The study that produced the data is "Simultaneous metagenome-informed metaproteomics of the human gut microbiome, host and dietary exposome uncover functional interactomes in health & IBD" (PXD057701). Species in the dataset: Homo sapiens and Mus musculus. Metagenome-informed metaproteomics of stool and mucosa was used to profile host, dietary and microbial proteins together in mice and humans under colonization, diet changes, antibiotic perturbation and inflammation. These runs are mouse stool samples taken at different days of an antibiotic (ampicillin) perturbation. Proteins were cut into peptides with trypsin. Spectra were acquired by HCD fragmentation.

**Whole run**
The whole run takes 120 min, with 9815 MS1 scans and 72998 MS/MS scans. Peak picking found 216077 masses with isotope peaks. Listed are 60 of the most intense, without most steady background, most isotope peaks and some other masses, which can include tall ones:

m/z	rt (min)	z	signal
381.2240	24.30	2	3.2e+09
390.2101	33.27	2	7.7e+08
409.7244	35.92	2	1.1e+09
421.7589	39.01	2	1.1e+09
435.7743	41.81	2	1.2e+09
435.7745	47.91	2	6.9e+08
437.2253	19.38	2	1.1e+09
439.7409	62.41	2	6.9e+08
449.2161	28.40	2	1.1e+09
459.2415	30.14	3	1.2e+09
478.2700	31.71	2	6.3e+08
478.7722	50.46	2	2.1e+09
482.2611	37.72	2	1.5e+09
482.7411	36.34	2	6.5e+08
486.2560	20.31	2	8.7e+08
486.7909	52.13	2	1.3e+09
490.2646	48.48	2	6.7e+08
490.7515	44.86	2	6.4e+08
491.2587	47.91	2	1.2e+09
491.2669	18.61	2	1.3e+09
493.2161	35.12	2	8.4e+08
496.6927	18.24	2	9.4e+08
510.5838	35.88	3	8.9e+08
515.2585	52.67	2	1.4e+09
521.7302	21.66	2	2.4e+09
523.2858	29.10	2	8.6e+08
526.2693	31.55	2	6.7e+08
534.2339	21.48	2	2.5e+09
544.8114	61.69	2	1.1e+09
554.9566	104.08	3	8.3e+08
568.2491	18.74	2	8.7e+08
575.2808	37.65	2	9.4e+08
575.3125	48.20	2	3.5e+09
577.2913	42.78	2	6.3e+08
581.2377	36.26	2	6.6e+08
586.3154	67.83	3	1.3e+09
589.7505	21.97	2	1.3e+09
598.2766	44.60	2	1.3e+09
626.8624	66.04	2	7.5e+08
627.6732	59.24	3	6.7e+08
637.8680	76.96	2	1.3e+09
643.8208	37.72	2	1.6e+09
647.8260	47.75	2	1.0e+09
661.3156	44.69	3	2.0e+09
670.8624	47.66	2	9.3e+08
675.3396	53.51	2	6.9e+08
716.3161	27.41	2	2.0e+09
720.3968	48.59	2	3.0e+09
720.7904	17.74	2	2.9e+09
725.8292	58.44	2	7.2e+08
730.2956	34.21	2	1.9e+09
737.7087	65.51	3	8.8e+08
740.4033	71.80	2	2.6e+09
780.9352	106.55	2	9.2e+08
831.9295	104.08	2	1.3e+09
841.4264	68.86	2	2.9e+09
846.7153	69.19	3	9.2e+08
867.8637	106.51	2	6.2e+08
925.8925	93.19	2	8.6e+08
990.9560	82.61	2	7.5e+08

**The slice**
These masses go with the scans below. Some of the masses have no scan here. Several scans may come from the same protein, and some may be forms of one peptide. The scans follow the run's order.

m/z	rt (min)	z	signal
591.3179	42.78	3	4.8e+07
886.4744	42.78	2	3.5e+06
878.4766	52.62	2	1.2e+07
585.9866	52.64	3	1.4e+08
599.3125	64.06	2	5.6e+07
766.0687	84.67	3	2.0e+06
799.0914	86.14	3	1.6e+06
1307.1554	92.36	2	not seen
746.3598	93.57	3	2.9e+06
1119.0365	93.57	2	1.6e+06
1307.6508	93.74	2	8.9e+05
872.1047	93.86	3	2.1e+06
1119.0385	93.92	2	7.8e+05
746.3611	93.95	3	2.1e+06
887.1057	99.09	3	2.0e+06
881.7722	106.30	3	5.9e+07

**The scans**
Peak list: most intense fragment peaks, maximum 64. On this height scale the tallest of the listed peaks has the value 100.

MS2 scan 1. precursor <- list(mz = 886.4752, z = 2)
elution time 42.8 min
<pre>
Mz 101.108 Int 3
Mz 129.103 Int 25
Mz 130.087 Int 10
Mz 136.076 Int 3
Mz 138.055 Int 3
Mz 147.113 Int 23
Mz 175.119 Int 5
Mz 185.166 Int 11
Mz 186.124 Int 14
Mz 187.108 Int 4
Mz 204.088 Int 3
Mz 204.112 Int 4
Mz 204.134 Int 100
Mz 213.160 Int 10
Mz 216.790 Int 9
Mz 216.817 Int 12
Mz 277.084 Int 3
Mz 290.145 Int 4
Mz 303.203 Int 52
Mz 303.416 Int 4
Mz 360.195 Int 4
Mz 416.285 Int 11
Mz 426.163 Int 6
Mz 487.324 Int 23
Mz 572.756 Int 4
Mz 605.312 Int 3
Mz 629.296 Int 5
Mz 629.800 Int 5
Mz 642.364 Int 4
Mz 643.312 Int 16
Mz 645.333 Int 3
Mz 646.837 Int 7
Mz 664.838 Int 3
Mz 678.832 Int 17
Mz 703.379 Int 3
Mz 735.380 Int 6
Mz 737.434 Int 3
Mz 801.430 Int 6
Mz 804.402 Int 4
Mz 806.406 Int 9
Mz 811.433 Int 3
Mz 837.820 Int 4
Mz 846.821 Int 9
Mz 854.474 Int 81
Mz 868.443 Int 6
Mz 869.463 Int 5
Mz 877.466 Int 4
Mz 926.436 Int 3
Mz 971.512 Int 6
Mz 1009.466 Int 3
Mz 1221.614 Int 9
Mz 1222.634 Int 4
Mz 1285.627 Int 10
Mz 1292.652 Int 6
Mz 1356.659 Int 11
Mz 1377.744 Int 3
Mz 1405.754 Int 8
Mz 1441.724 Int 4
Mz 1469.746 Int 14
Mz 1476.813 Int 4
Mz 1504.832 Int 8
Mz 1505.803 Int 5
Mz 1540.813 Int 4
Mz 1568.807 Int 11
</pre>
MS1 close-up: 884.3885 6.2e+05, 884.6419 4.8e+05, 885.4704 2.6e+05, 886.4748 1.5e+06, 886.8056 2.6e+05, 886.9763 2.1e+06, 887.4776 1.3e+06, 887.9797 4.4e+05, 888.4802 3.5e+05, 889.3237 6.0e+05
Identified fragments:
ion	m/z
y1 +K	147.11
y2 +G	204.13
y3 +V	303.20
y4 +L	416.29
y5 +A	487.32
y10	971.51
y13(2+) +GVR	642.36
b2 +VL	213.16
b3 +M(+15.99)	360.20
b6 +EGV	645.33
b7 +R	801.43
b12	1285.63
b12(2+)	643.31
b13 +A	1356.66
b13(2+)	678.83
b14 +L	1469.75
b14(2+)	735.38
b15 +V	1568.81
y1-18	129.10
y1-17	130.09
y2-18	186.12
y2-17	187.11
b7-64	737.43
b13-64	1292.65
a2	185.17
a15	1540.81
precursor-64(2+)	854.47
precursor-18(2+)	877.47
int. M(+15.99)E	277.08
imm(K)	101.11
Candidate sequences: {"VLM(+15.99)EGVRPSNADALVGK": "99%"}
Protein: Complement C3 (C3, P01027, Mus musculus)

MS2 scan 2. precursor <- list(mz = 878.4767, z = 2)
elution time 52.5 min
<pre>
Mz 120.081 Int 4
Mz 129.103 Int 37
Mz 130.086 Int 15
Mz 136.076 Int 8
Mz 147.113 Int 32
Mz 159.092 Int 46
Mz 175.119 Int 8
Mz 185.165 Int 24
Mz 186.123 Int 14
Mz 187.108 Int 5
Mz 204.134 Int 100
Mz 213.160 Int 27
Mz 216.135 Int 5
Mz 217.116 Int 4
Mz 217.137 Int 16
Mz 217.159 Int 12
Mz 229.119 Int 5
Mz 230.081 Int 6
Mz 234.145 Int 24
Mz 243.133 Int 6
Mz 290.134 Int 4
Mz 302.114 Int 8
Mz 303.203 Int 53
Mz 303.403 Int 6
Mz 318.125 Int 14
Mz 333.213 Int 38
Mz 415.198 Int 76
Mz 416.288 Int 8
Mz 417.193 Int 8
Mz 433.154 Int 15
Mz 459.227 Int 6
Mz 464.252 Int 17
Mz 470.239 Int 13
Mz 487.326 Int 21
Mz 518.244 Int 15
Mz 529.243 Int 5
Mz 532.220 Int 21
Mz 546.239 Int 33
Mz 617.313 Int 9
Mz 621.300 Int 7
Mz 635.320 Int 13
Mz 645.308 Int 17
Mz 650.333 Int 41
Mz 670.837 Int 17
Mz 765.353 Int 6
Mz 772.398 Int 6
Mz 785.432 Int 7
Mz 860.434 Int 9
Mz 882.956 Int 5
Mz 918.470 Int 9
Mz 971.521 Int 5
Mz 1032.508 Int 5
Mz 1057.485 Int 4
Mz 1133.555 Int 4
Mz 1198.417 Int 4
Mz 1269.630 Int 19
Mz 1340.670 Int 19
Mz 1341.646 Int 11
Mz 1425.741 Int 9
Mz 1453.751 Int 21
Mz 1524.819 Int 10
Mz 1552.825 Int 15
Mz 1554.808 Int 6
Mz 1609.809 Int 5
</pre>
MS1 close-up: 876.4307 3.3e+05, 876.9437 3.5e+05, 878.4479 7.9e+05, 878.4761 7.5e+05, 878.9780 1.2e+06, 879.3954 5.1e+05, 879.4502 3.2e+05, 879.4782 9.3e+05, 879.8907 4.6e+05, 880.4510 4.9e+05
Against scan 1, this peptide measures about 16.00 Da lighter. The peaks in common include that scan's b2, y1, y2, y3, y4, y5 and y10. Shifted by that mass, divided by the ion's charge: that scan's b7 to 785.43, b12 to 1269.63, b12(2+) to 635.32, b13 to 1340.67, b13(2+) to 670.84.
Identified fragments:
ion	m/z
y1 +K	147.11
y2 +G	204.13
y3 +V	303.20
y4 +L	416.29
y5 +A	487.33
y10	971.52
y15(2+)	772.40
b2 +VL	213.16
b7	785.43
b12	1269.63
b12(2+)	635.32
b13 +A	1340.67
b13(2+)	670.84
b14 +L	1453.75
b15 +V	1552.83
y1-18	129.10
y1-17	130.09
y2-18	186.12
y2-17	187.11
a2	185.17
a15	1524.82
Candidate sequences: {"VLMEGVRPSNADALVGK": "90%"}
Protein: Complement C3 (C3, P01027, Mus musculus)

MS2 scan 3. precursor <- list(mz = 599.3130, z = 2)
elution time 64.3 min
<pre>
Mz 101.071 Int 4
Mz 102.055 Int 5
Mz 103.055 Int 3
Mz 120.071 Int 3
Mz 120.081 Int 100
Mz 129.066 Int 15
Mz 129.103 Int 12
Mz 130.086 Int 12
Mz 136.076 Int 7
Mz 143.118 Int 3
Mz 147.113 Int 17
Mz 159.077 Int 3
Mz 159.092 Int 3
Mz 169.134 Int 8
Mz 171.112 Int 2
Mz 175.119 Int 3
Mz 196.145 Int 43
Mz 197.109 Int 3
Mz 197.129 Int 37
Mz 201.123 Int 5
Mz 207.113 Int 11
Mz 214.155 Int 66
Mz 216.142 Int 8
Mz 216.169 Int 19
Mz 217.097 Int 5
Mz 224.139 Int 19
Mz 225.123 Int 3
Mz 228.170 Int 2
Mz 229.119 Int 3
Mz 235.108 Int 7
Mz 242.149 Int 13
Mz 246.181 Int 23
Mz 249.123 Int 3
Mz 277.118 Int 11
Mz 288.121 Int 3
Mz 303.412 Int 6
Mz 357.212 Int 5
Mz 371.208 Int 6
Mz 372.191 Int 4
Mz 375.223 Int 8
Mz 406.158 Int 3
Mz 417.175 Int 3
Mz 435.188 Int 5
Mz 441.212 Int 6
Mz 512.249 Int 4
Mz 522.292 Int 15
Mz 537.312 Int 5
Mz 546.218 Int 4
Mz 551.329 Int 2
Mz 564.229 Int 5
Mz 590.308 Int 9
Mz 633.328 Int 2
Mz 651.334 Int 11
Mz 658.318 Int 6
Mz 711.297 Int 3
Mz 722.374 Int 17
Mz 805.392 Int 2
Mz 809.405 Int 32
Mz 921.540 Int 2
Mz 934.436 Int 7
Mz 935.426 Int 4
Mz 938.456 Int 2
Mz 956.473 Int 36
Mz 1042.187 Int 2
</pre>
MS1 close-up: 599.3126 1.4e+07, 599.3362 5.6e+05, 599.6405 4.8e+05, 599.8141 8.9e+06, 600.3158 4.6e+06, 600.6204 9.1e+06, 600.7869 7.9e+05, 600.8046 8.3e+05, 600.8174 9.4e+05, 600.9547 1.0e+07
Identified fragments:
ion	m/z
y1 +K	147.11
y2 +V	246.18
y3 +E	375.22
y4 +F	522.29
y5 +E	651.33
y6 +A	722.37
y7 +S	809.41
y8 +F	956.47
b2 +QI	242.15
y1-18	129.10
y1-17	130.09
y2-18	228.17
y3-18	357.21
y5-18	633.33
y8-18	938.46
b2-18	224.14
b2-17	225.12
b3-18	371.21
b3-17	372.19
b6-18	658.32
b7-18	805.39
b8-18	934.44
a1	101.07
a2	214.16
precursor-18(2+)	590.31
int. SA	159.08
int. EV-28	201.12
int. FS-28	207.11
int. FS-18	217.10
int. EV	229.12
int. FS	235.11
int. EF-28	249.12
int. EF	277.12
int. SAE	288.12
int. FSAE	435.19
imm(E)	102.06
imm(F)	120.08
Candidate sequences: {"QIFSAEFEVK": "99%"}
Protein: Complement C3 (C3, P01027, Mus musculus)

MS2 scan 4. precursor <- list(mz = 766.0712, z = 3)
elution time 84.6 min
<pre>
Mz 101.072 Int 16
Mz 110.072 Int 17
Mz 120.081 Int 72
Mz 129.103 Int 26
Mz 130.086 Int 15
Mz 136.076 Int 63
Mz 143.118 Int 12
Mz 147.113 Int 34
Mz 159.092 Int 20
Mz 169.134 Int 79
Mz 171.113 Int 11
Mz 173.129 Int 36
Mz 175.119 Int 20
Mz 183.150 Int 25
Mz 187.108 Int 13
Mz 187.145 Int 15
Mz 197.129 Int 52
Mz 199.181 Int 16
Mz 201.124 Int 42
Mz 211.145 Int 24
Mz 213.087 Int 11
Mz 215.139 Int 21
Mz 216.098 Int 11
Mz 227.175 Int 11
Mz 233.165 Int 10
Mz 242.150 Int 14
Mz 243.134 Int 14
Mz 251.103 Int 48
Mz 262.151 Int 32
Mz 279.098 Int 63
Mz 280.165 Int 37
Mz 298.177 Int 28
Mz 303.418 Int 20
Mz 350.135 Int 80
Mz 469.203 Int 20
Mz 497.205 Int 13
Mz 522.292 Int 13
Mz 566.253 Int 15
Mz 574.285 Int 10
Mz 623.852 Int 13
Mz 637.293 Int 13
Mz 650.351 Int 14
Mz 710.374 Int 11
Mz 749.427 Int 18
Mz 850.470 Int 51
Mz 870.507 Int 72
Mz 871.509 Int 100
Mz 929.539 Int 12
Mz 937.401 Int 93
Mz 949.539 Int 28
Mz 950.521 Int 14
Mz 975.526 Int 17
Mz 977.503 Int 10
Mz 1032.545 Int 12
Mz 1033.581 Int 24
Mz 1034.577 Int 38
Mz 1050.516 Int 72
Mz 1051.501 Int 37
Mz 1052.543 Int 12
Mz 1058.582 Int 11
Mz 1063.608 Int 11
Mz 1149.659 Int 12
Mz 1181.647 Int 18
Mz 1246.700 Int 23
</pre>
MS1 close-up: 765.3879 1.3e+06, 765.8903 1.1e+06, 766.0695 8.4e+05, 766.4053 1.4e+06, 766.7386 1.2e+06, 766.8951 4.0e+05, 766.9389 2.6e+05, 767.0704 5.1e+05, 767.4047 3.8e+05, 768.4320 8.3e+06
Identified fragments:
ion	m/z
y1 +K	147.11
y4 +DFL	522.29
y5 +Q	650.35
y6 +V	749.43
y7 +T	850.47
y8 +V	949.54
y10 +VT	1149.66
y11 +P	1246.70
y11(2+)	623.85
b2 +LE	243.13
b5 +AHD	566.25
b6 +A	637.29
b9 +QGD	937.40
b9(2+)	469.20
y1-18	129.10
y1-17	130.09
a2	215.14
int. PVT-18	280.17
int. PVT	298.18
imm(Q)	101.07
imm(H)	110.07
imm(F)	120.08
Candidate sequences: {"LEAHDAQGDIPVTVTVQDFLK": "99%"}
Protein: Complement C3 (C3, P01027, Mus musculus)

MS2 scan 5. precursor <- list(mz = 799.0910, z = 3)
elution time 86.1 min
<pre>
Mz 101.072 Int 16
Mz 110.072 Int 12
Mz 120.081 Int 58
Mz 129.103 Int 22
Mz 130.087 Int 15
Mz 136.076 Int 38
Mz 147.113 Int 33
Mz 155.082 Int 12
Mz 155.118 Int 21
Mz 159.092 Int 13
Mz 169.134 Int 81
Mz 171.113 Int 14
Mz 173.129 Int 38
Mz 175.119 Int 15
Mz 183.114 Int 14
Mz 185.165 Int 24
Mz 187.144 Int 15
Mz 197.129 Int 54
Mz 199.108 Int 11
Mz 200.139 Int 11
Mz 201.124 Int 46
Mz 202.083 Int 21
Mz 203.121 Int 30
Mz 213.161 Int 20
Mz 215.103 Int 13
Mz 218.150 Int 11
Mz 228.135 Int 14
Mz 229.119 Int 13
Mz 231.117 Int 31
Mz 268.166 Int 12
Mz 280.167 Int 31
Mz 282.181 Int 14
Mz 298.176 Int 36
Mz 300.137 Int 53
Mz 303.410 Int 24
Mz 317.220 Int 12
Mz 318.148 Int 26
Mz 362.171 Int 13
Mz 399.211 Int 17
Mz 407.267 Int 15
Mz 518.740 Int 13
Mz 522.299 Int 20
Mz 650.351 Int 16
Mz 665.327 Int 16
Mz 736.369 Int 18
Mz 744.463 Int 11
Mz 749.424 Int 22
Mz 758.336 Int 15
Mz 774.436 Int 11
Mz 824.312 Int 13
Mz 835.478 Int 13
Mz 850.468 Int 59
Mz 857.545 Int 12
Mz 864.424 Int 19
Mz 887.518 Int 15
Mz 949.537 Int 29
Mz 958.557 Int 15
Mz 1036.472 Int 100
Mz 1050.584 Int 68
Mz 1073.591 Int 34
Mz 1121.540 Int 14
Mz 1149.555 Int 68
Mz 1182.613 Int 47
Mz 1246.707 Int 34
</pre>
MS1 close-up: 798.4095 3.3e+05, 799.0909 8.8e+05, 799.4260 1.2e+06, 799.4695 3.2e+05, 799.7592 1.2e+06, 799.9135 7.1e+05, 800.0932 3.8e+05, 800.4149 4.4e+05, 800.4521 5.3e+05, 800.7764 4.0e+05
Against scan 4, this peptide measures about 99.06 Da heavier. The peaks in common include that scan's y1, y5, y6, y7, y8 and y11. Shifted by that mass, divided by the ion's charge: scan 4's b5 to 665.33 (b6 here), b6 to 736.37 (b7 here), b9 to 1036.47 (b10 here), b9(2+) to 518.74 (b10(2+) here).
Identified fragments:
ion	m/z
y1 +K	147.11
y3 +FL	407.27
y5 +QD	650.35
y6 +V	749.42
y7 +T	850.47
y8 +V	949.54
y9 +T	1050.58
y11 +PV	1246.71
b2 +VL	213.16
b6	665.33
b7 +A	736.37
b8 +Q	864.42
b10 +GD	1036.47
b10(2+)	518.74
b11 +I	1149.56
y1-18	129.10
y1-17	130.09
a2	185.17
int. PVT-18	280.17
int. PVT	298.18
imm(Q)	101.07
imm(H)	110.07
imm(F)	120.08
Candidate sequences: {"VLEAHDAQGDIPVTVTVQDFLK": "99%"}
Protein: Complement C3 (C3, P01027, Mus musculus)

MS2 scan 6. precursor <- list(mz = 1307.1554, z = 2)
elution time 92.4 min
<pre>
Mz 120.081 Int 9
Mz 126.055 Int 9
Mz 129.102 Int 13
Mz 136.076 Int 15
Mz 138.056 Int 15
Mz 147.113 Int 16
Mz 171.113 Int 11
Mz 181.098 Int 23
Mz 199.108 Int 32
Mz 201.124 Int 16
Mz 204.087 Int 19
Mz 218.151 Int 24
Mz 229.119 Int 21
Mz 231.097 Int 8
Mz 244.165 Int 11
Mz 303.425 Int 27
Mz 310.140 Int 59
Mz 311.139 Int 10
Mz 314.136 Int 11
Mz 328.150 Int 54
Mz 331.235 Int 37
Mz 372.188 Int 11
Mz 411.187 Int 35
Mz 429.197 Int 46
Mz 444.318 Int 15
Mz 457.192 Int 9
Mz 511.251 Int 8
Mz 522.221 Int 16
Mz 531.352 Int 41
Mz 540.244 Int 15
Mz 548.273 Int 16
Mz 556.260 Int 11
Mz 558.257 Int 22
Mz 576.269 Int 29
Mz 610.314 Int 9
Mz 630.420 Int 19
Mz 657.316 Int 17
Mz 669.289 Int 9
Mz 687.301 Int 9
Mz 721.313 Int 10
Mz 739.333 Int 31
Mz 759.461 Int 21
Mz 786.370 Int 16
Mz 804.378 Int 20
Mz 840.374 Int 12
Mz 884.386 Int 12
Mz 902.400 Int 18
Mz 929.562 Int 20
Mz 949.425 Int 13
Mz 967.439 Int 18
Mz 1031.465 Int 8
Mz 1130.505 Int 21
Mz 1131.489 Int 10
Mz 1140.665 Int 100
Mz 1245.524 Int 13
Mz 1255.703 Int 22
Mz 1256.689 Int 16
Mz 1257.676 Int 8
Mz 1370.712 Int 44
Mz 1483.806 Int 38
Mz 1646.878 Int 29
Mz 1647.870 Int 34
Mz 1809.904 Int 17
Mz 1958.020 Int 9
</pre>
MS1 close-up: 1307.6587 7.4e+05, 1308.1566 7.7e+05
Identified fragments:
ion	m/z
y1 +K	147.11
y2 +A	218.15
y3 +I	331.24
y4 +I	444.32
y5 +S	531.35
y6 +V	630.42
y7 +E	759.46
y9 +GL	929.56
y11 +PN	1140.67
y12 +D	1255.70
y13 +D	1370.71
y14 +I	1483.81
y15 +Y	1646.88
y16 +Y	1809.90
b2 +VE	229.12
b5 +PTE	556.26
b6 +T	657.32
b7 +F	804.38
b8 +Y	967.44
b9 +Y	1130.51
y1-18	129.10
b7-18	786.37
b8-18	949.43
a2	201.12
int. GL	171.11
int. PT-18	181.10
int. PT	199.11
int. TE	231.10
int. EPT-18	310.14
int. FY	311.14
int. EPT	328.15
int. PTET	429.20
int. EPTE	457.19
int. PNGLE	511.25
int. PTETF	576.27
int. PTETFY	739.33
imm(F)	120.08
imm(Y)	136.08
y15 M+1	1647.87
Candidate sequences: {"VEPTETFYYIDDPNGLEVSIIAK": "99%"}
Protein: Complement C3 (C3, P01027, Mus musculus)

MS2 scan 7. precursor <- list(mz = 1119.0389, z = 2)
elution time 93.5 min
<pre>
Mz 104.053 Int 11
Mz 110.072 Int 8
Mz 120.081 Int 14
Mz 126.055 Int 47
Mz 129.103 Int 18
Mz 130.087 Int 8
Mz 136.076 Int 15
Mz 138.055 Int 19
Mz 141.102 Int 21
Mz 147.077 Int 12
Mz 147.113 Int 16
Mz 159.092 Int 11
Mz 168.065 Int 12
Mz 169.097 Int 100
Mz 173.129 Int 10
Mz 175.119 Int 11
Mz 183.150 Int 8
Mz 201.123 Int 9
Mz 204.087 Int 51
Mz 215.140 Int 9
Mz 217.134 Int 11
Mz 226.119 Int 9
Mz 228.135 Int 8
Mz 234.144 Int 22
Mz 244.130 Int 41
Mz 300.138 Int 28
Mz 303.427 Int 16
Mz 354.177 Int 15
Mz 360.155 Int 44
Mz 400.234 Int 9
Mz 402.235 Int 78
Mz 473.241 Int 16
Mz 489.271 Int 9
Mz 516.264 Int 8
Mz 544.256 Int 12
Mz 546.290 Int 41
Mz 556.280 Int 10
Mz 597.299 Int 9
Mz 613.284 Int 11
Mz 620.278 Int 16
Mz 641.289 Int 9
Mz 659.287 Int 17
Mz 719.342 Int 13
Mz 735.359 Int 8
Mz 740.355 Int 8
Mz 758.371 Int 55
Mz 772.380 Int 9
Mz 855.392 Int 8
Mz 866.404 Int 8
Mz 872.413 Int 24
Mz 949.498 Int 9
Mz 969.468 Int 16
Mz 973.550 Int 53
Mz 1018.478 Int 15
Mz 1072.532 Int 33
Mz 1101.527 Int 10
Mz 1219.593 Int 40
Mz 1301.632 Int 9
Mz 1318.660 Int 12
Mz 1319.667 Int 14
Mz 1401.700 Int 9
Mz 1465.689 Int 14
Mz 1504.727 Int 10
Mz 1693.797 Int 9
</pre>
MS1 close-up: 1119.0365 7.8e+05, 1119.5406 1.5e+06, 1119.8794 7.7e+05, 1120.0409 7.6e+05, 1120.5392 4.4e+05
Identified fragments:
ion	m/z
y1 +K	147.11
y2 +S	234.14
y4 +PA	402.24
y5 +S	489.27
y6 +G	546.29
y8 +PD	758.37
y9 +N	872.41
y11 +VT	1072.53
y12 +F	1219.59
y13 +V	1318.66
y14 +M(+15.99)	1465.69
y16 +DL	1693.80
y18(2+) +PF	969.47
b2 +PA	169.10
b3 +M	300.14
b5 +PF	544.26
b6 +D	659.29
b7 +L	772.38
b9 +M(+15.99)V	1018.48
y1-18	129.10
y1-17	130.09
y8-18	740.36
y9-17	855.39
y13-17	1301.63
y14-64	1401.70
a2	141.10
a5	516.26
int. VT-28	173.13
int. VT	201.12
int. PFD	360.16
int. PFDL	473.24
int. PFDLM(+15.99)	620.28
int. PFDLM(+15.99)V	719.34
imm(M)	104.05
imm(F)	120.08
y13 M+1	1319.67
Candidate sequences: {"PAMPFDLM(+15.99)VFVTNPDGSPASK": "99%"}
Protein: Complement C3 (C3, P01027, Mus musculus)

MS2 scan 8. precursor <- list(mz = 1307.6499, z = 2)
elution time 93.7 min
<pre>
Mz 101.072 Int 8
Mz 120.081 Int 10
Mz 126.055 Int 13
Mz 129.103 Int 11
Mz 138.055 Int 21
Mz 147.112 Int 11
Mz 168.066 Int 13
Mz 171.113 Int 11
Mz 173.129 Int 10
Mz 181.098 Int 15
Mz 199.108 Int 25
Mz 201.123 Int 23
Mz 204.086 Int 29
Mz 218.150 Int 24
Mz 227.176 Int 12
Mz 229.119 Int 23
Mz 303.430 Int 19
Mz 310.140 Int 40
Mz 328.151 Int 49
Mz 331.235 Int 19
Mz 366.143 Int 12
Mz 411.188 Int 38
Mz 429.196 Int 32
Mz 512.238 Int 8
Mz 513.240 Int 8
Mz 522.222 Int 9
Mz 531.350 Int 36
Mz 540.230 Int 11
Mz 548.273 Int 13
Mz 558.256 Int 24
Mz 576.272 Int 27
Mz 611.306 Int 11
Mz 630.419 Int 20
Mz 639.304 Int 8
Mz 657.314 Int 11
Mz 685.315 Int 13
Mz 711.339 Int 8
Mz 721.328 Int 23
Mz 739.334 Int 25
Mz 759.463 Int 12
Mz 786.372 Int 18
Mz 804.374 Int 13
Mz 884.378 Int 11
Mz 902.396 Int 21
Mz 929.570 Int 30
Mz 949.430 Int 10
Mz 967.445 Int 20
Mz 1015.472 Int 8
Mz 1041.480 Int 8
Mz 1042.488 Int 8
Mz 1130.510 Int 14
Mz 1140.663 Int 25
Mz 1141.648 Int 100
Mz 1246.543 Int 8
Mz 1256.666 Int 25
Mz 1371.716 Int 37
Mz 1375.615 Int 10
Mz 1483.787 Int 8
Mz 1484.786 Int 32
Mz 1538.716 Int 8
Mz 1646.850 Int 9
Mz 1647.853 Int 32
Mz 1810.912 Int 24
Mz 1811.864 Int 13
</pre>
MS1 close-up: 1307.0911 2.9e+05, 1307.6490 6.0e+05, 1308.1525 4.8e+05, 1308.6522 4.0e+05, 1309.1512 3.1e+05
Relative to scan 6, the neutral mass is about 0.99 Da heavier. Recurring here: scan 6's b9, y1, y2, y3, y5, y6, y7 and y9. Moved by the same mass: that scan's y11 to 1141.65, y12 to 1256.67, y13 to 1371.72, y14 to 1484.79, y15 to 1647.85.
Identified fragments:
ion	m/z
y1 +K	147.11
y2 +A	218.15
y3 +I	331.24
y5 +SI	531.35
y6 +V	630.42
y7 +E	759.46
y9 +GL	929.57
y11 +PN(+0.98)	1141.65
y12 +D	1256.67
y13 +D	1371.72
y14 +I	1484.79
y15 +Y	1647.85
y16 +Y	1810.91
b2 +VE	229.12
b6	657.31
b7 +F	804.37
b8 +Y	967.45
b9 +Y	1130.51
y1-18	129.10
b6-18	639.30
b7-18	786.37
b8-18	949.43
a2	201.12
int. GL	171.11
int. PT-18	181.10
int. PT	199.11
int. II	227.18
int. EPT-18	310.14
int. EPT	328.15
int. PTET	429.20
int. PN(+0.98)GLE	512.24
int. PTETF	576.27
int. PN(+0.98)GLEV	611.31
int. PTETFY	739.33
imm(F)	120.08
Candidate sequences: {"VEPTETFYYIDDPN(+0.98)GLEVSIIAK": "98%"}
Protein: Complement C3 (C3, P01027, Mus musculus)

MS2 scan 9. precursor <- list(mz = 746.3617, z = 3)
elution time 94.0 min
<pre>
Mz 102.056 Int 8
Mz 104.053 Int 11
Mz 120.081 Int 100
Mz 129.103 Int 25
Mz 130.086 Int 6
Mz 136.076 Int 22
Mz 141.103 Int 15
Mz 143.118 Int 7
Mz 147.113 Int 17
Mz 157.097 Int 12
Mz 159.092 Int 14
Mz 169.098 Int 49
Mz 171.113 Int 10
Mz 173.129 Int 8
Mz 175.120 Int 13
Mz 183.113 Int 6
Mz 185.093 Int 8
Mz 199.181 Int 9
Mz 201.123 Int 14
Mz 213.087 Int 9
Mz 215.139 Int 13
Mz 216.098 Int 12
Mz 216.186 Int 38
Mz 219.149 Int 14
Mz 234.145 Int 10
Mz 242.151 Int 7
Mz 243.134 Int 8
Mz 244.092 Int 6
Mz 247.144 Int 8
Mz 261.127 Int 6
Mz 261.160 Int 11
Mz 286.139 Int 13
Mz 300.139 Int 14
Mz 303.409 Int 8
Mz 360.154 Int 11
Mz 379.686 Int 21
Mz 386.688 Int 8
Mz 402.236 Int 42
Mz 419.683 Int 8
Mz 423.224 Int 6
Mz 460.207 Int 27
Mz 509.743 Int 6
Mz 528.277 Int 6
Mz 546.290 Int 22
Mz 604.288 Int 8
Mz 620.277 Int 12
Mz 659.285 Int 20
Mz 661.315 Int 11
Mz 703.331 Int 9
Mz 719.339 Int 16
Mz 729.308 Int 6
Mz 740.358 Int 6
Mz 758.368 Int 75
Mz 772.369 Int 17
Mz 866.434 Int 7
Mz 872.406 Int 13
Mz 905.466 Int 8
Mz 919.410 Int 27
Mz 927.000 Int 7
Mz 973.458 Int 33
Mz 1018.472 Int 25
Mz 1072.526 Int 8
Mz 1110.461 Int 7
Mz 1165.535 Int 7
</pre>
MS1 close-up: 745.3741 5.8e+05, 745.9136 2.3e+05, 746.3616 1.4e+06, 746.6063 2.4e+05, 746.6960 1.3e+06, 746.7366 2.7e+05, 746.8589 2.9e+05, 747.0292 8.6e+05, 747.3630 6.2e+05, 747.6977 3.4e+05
Same neutral mass as scan 7, in a different charge state. The peaks in common include that scan's b9, y1, y2, y4, y6, y8, y9 and y11.
Identified fragments:
ion	m/z
y1 +K	147.11
y2 +S	234.15
y4 +PA	402.24
y6 +GS	546.29
y7 +D	661.32
y8 +P	758.37
y8(2+)	379.69
y9 +N	872.41
y10 +T	973.46
y11 +V	1072.53
b2 +PA	169.10
b3 +M	300.14
b6 +PFD	659.29
b7 +L	772.37
b8 +M(+15.99)	919.41
b9 +V	1018.47
b10 +F	1165.54
y1-18	129.10
y1-17	130.09
y6-18	528.28
a2	141.10
precursor-18(3+)	740.36
int. SP-28	157.10
int. VT-28	173.13
int. VT-18	183.11
int. SP	185.09
int. VT	201.12
int. PD	213.09
int. TN	216.10
int. VF-28	219.15
int. VF	247.14
int. LM(+15.99)	261.13
int. PFD	360.15
int. PFDLM(+15.99)	620.28
int. PFDLM(+15.99)V	719.34
imm(M)	104.05
imm(F)	120.08
Candidate sequences: {"PAMPFDLM(+15.99)VFVTNPDGSPASK": "99%"}
Protein: Complement C3 (C3, P01027, Mus musculus)

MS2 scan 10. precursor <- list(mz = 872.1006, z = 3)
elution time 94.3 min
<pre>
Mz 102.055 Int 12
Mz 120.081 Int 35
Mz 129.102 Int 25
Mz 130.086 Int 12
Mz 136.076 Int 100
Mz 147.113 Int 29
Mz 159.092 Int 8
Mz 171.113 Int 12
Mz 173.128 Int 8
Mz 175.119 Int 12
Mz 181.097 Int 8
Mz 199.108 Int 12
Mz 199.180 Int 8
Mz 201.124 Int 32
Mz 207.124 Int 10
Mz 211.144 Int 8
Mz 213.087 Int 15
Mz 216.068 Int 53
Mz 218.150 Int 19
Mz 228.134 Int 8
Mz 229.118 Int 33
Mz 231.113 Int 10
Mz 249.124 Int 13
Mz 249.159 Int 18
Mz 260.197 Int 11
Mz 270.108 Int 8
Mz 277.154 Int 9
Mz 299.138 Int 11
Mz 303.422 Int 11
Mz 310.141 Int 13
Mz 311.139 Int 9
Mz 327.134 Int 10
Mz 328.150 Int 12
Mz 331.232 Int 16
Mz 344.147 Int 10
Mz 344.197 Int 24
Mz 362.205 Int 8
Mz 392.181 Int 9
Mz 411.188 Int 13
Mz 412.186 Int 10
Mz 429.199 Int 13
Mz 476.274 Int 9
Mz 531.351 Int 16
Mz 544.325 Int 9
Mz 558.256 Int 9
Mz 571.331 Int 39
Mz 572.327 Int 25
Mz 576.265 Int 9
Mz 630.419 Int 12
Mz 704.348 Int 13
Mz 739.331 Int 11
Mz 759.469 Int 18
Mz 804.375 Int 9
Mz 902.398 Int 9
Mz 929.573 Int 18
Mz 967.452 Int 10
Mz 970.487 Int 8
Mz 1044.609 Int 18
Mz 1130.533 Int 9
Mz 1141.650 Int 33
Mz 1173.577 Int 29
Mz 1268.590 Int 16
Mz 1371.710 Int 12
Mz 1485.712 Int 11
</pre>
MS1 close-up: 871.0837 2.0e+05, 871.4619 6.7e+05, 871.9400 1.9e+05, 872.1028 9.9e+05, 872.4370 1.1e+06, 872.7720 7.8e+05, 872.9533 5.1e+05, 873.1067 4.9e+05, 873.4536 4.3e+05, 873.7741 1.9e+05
The same neutral mass as scan 8, in a different charge state. Shared peaks include that scan's y2, y3, y5, y6, y7, y9, y11 and y13.
Identified fragments:
ion	m/z
y1 +K	147.11
y2 +A	218.15
y3 +I	331.23
y5 +SI	531.35
y6 +V	630.42
y7 +E	759.47
y9 +GL	929.57
y10 +N(+0.98)	1044.61
y11 +P	1141.65
y11(2+)	571.33
y13 +DD	1371.71
b2 +VE	229.12
b7	804.38
b8 +Y	967.45
y1-18	129.10
y1-17	130.09
y17-18(2+)	970.49
a2	201.12
int. GL	171.11
int. PT-18	181.10
int. PT	199.11
int. DP	213.09
int. TF-18	231.11
int. TF	249.12
int. YI-28	249.16
int. PN(+0.98)G	270.11
int. YI	277.15
int. YY-28	299.14
int. EPT-18	310.14
int. FY	311.14
int. YY	327.13
int. EPT	328.15
int. IDD	344.15
int. YID	392.18
int. TFY	412.19
int. PTET	429.20
int. PTETF	576.27
int. PTETFY	739.33
imm(E)	102.06
imm(F)	120.08
imm(Y)	136.08
Candidate sequences: {"VEPTETFYYIDDPN(+0.98)GLEVSIIAK": "99%"}
Protein: Complement C3 (C3, P01027, Mus musculus)

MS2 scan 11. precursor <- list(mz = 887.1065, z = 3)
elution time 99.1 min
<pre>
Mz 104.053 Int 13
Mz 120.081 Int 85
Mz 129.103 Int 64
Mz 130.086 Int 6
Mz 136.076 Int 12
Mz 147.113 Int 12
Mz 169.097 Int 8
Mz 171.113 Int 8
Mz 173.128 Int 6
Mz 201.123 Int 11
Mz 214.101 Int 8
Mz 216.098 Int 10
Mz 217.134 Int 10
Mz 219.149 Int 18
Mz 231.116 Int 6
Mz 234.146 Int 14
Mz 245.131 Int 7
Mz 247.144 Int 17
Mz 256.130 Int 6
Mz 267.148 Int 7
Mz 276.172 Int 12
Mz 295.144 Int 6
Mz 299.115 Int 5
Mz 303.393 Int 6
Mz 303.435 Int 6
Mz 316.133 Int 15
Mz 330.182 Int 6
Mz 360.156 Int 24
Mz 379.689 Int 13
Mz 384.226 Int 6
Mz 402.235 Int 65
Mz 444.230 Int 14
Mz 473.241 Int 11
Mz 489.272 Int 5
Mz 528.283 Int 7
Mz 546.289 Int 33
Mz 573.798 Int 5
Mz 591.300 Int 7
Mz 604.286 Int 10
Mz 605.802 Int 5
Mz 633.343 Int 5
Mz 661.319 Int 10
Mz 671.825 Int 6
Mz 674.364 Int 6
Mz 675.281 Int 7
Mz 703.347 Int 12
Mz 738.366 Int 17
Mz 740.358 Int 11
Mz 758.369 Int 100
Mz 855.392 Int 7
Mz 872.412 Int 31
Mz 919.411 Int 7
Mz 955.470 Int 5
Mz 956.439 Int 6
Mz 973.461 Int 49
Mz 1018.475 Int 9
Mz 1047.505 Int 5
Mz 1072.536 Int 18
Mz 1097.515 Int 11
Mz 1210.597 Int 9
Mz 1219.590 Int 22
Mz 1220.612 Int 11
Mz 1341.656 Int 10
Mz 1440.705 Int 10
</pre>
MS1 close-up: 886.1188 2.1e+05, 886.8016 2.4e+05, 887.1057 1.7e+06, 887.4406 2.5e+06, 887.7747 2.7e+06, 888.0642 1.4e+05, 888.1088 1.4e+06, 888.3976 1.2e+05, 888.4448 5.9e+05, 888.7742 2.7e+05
Compared with scan 9, the neutral mass is about 422.23 Da heavier. Shared peaks include scan 9's y4, y6, y7, y8, y8(2+), y9, y10 and y11. Shifted by that mass: that scan's b9 to 1440.71 (b12 here).
Identified fragments:
ion	m/z
y1 +K	147.11
y2 +S	234.15
y4 +PA	402.24
y5 +S	489.27
y6 +G	546.29
y7 +D	661.32
y8 +P	758.37
y8(2+)	379.69
y9 +N	872.41
y10 +T	973.46
y11 +V	1072.54
y12 +F	1219.59
b2 +FF	295.14
b6	738.37
b9 +PFD	1097.52
b10 +L	1210.60
b10(2+)	605.80
b12 +MV	1440.71
y1-18	129.10
y1-17	130.09
y4-18	384.23
y6-18	528.28
y8-18	740.36
y9-17	855.39
y10-17	956.44
b6-64	674.36
a2	267.15
int. PA	169.10
int. VT-28	173.13
int. VT	201.12
int. TN	216.10
int. PF-28	217.13
int. VF-28	219.15
int. MV	231.12
int. PF	245.13
int. VF	247.14
int. SPA	256.13
int. FK	276.17
int. PAM(+15.99)	316.13
int. PFD	360.16
int. KPAM(+15.99)	444.23
int. PFDL	473.24
int. PAM(+15.99)PFD	675.28
int. PFDLMV	703.35
imm(M)	104.05
imm(F)	120.08
Candidate sequences: {"FFKPAM(+15.99)PFDLMVFVTNPDGSPASK": "99%"}
Protein: Complement C3 (C3, P01027, Mus musculus)

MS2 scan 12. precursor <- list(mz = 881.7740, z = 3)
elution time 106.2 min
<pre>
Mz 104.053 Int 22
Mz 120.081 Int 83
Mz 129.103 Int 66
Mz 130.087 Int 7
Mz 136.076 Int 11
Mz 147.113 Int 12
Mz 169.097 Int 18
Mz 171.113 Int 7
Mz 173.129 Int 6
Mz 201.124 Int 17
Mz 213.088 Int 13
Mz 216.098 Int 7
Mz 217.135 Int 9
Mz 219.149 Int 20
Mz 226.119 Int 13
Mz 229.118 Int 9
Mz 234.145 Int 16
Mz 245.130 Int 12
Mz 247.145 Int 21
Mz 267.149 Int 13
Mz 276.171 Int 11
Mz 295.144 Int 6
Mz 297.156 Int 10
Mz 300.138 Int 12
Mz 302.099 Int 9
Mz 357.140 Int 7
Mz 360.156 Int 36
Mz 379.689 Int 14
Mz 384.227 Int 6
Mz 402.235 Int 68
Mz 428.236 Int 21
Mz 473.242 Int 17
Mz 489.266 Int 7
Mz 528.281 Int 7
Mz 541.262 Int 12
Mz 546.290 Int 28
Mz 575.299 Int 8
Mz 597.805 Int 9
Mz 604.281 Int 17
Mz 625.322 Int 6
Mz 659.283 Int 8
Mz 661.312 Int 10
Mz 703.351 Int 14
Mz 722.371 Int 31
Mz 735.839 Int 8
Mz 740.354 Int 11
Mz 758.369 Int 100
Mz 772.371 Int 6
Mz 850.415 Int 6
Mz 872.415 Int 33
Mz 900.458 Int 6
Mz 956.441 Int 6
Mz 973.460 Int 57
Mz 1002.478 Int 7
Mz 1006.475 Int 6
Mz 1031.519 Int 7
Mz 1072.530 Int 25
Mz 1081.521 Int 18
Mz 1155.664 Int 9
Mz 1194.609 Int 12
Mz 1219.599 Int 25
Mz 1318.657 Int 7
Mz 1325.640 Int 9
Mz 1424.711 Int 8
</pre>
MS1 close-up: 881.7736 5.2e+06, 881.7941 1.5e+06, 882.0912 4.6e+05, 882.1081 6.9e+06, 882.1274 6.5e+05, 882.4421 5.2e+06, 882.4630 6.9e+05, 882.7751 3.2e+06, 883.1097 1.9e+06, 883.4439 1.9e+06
Relative to scan 11, this peptide measures about 16.00 Da lighter. The peaks in common include that scan's y6, y7, y8, y8(2+), y9, y10, y11 and y12. Shifted by that mass, divided by the ion's charge: scan 11's b6 to 722.37, b9 to 1081.52, b10 to 1194.61, b10(2+) to 597.81, b12 to 1424.71.
Identified fragments:
ion	m/z
y1 +K	147.11
y2 +S	234.15
y4 +PA	402.24
y5 +S	489.27
y6 +G	546.29
y7 +D	661.31
y8 +P	758.37
y8(2+)	379.69
y9 +N	872.42
y10 +T	973.46
y11 +V	1072.53
y12 +F	1219.60
y13 +V	1318.66
b2 +FF	295.14
b6	722.37
b9 +PFD	1081.52
b9(2+)	541.26
b10 +L	1194.61
b10(2+)	597.81
b11 +M	1325.64
b12 +V	1424.71
y1-18	129.10
y1-17	130.09
y4-18	384.23
y6-18	528.28
y8-18	740.35
y10-17	956.44
a2	267.15
int. PA	169.10
int. VT-28	173.13
int. VT	201.12
int. PD	213.09
int. TN	216.10
int. PF-28	217.14
int. VF-28	219.15
int. DL	229.12
int. PF	245.13
int. VF	247.15
int. FK	276.17
int. PAM	300.14
int. PDGS	357.14
int. PFD	360.16
int. KPAM	428.24
int. PFDL	473.24
int. PFDLM	604.28
int. PAMPFD	659.28
int. PFDLMV	703.35
imm(M)	104.05
imm(F)	120.08
Candidate sequences: {"FFKPAMPFDLMVFVTNPDGSPASK": "99%"}
Protein: Complement C3 (C3, P01027, Mus musculus)

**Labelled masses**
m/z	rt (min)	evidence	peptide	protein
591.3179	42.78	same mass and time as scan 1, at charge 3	VLM(+15.99)EGVRPSNADALVGK	C3
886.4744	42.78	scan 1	VLM(+15.99)EGVRPSNADALVGK	C3
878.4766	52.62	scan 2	VLMEGVRPSNADALVGK	C3
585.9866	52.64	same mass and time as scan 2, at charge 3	VLMEGVRPSNADALVGK	C3
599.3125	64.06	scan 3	QIFSAEFEVK	C3
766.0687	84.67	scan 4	LEAHDAQGDIPVTVTVQDFLK	C3
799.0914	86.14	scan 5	VLEAHDAQGDIPVTVTVQDFLK	C3
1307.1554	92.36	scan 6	VEPTETFYYIDDPNGLEVSIIAK	C3
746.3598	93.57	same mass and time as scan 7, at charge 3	PAMPFDLM(+15.99)VFVTNPDGSPASK	C3
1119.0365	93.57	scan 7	PAMPFDLM(+15.99)VFVTNPDGSPASK	C3
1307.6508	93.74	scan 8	VEPTETFYYIDDPN(+0.98)GLEVSIIAK	C3
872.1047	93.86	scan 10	VEPTETFYYIDDPN(+0.98)GLEVSIIAK	C3
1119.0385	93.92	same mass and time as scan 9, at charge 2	PAMPFDLM(+15.99)VFVTNPDGSPASK	C3
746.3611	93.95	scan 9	PAMPFDLM(+15.99)VFVTNPDGSPASK	C3
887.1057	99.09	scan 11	FFKPAM(+15.99)PFDLMVFVTNPDGSPASK	C3
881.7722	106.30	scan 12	FFKPAMPFDLMVFVTNPDGSPASK	C3

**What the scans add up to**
- Scans 1, 2, 3, 4, 5, 6, 7, 8, 9, 10, 11 and 12: 7 peptides of Complement C3 (C3, P01027, Mus musculus). These scans cover residues 45-66, 217-226, 237-259, 307-323 and 364-387 of its 1663 residues.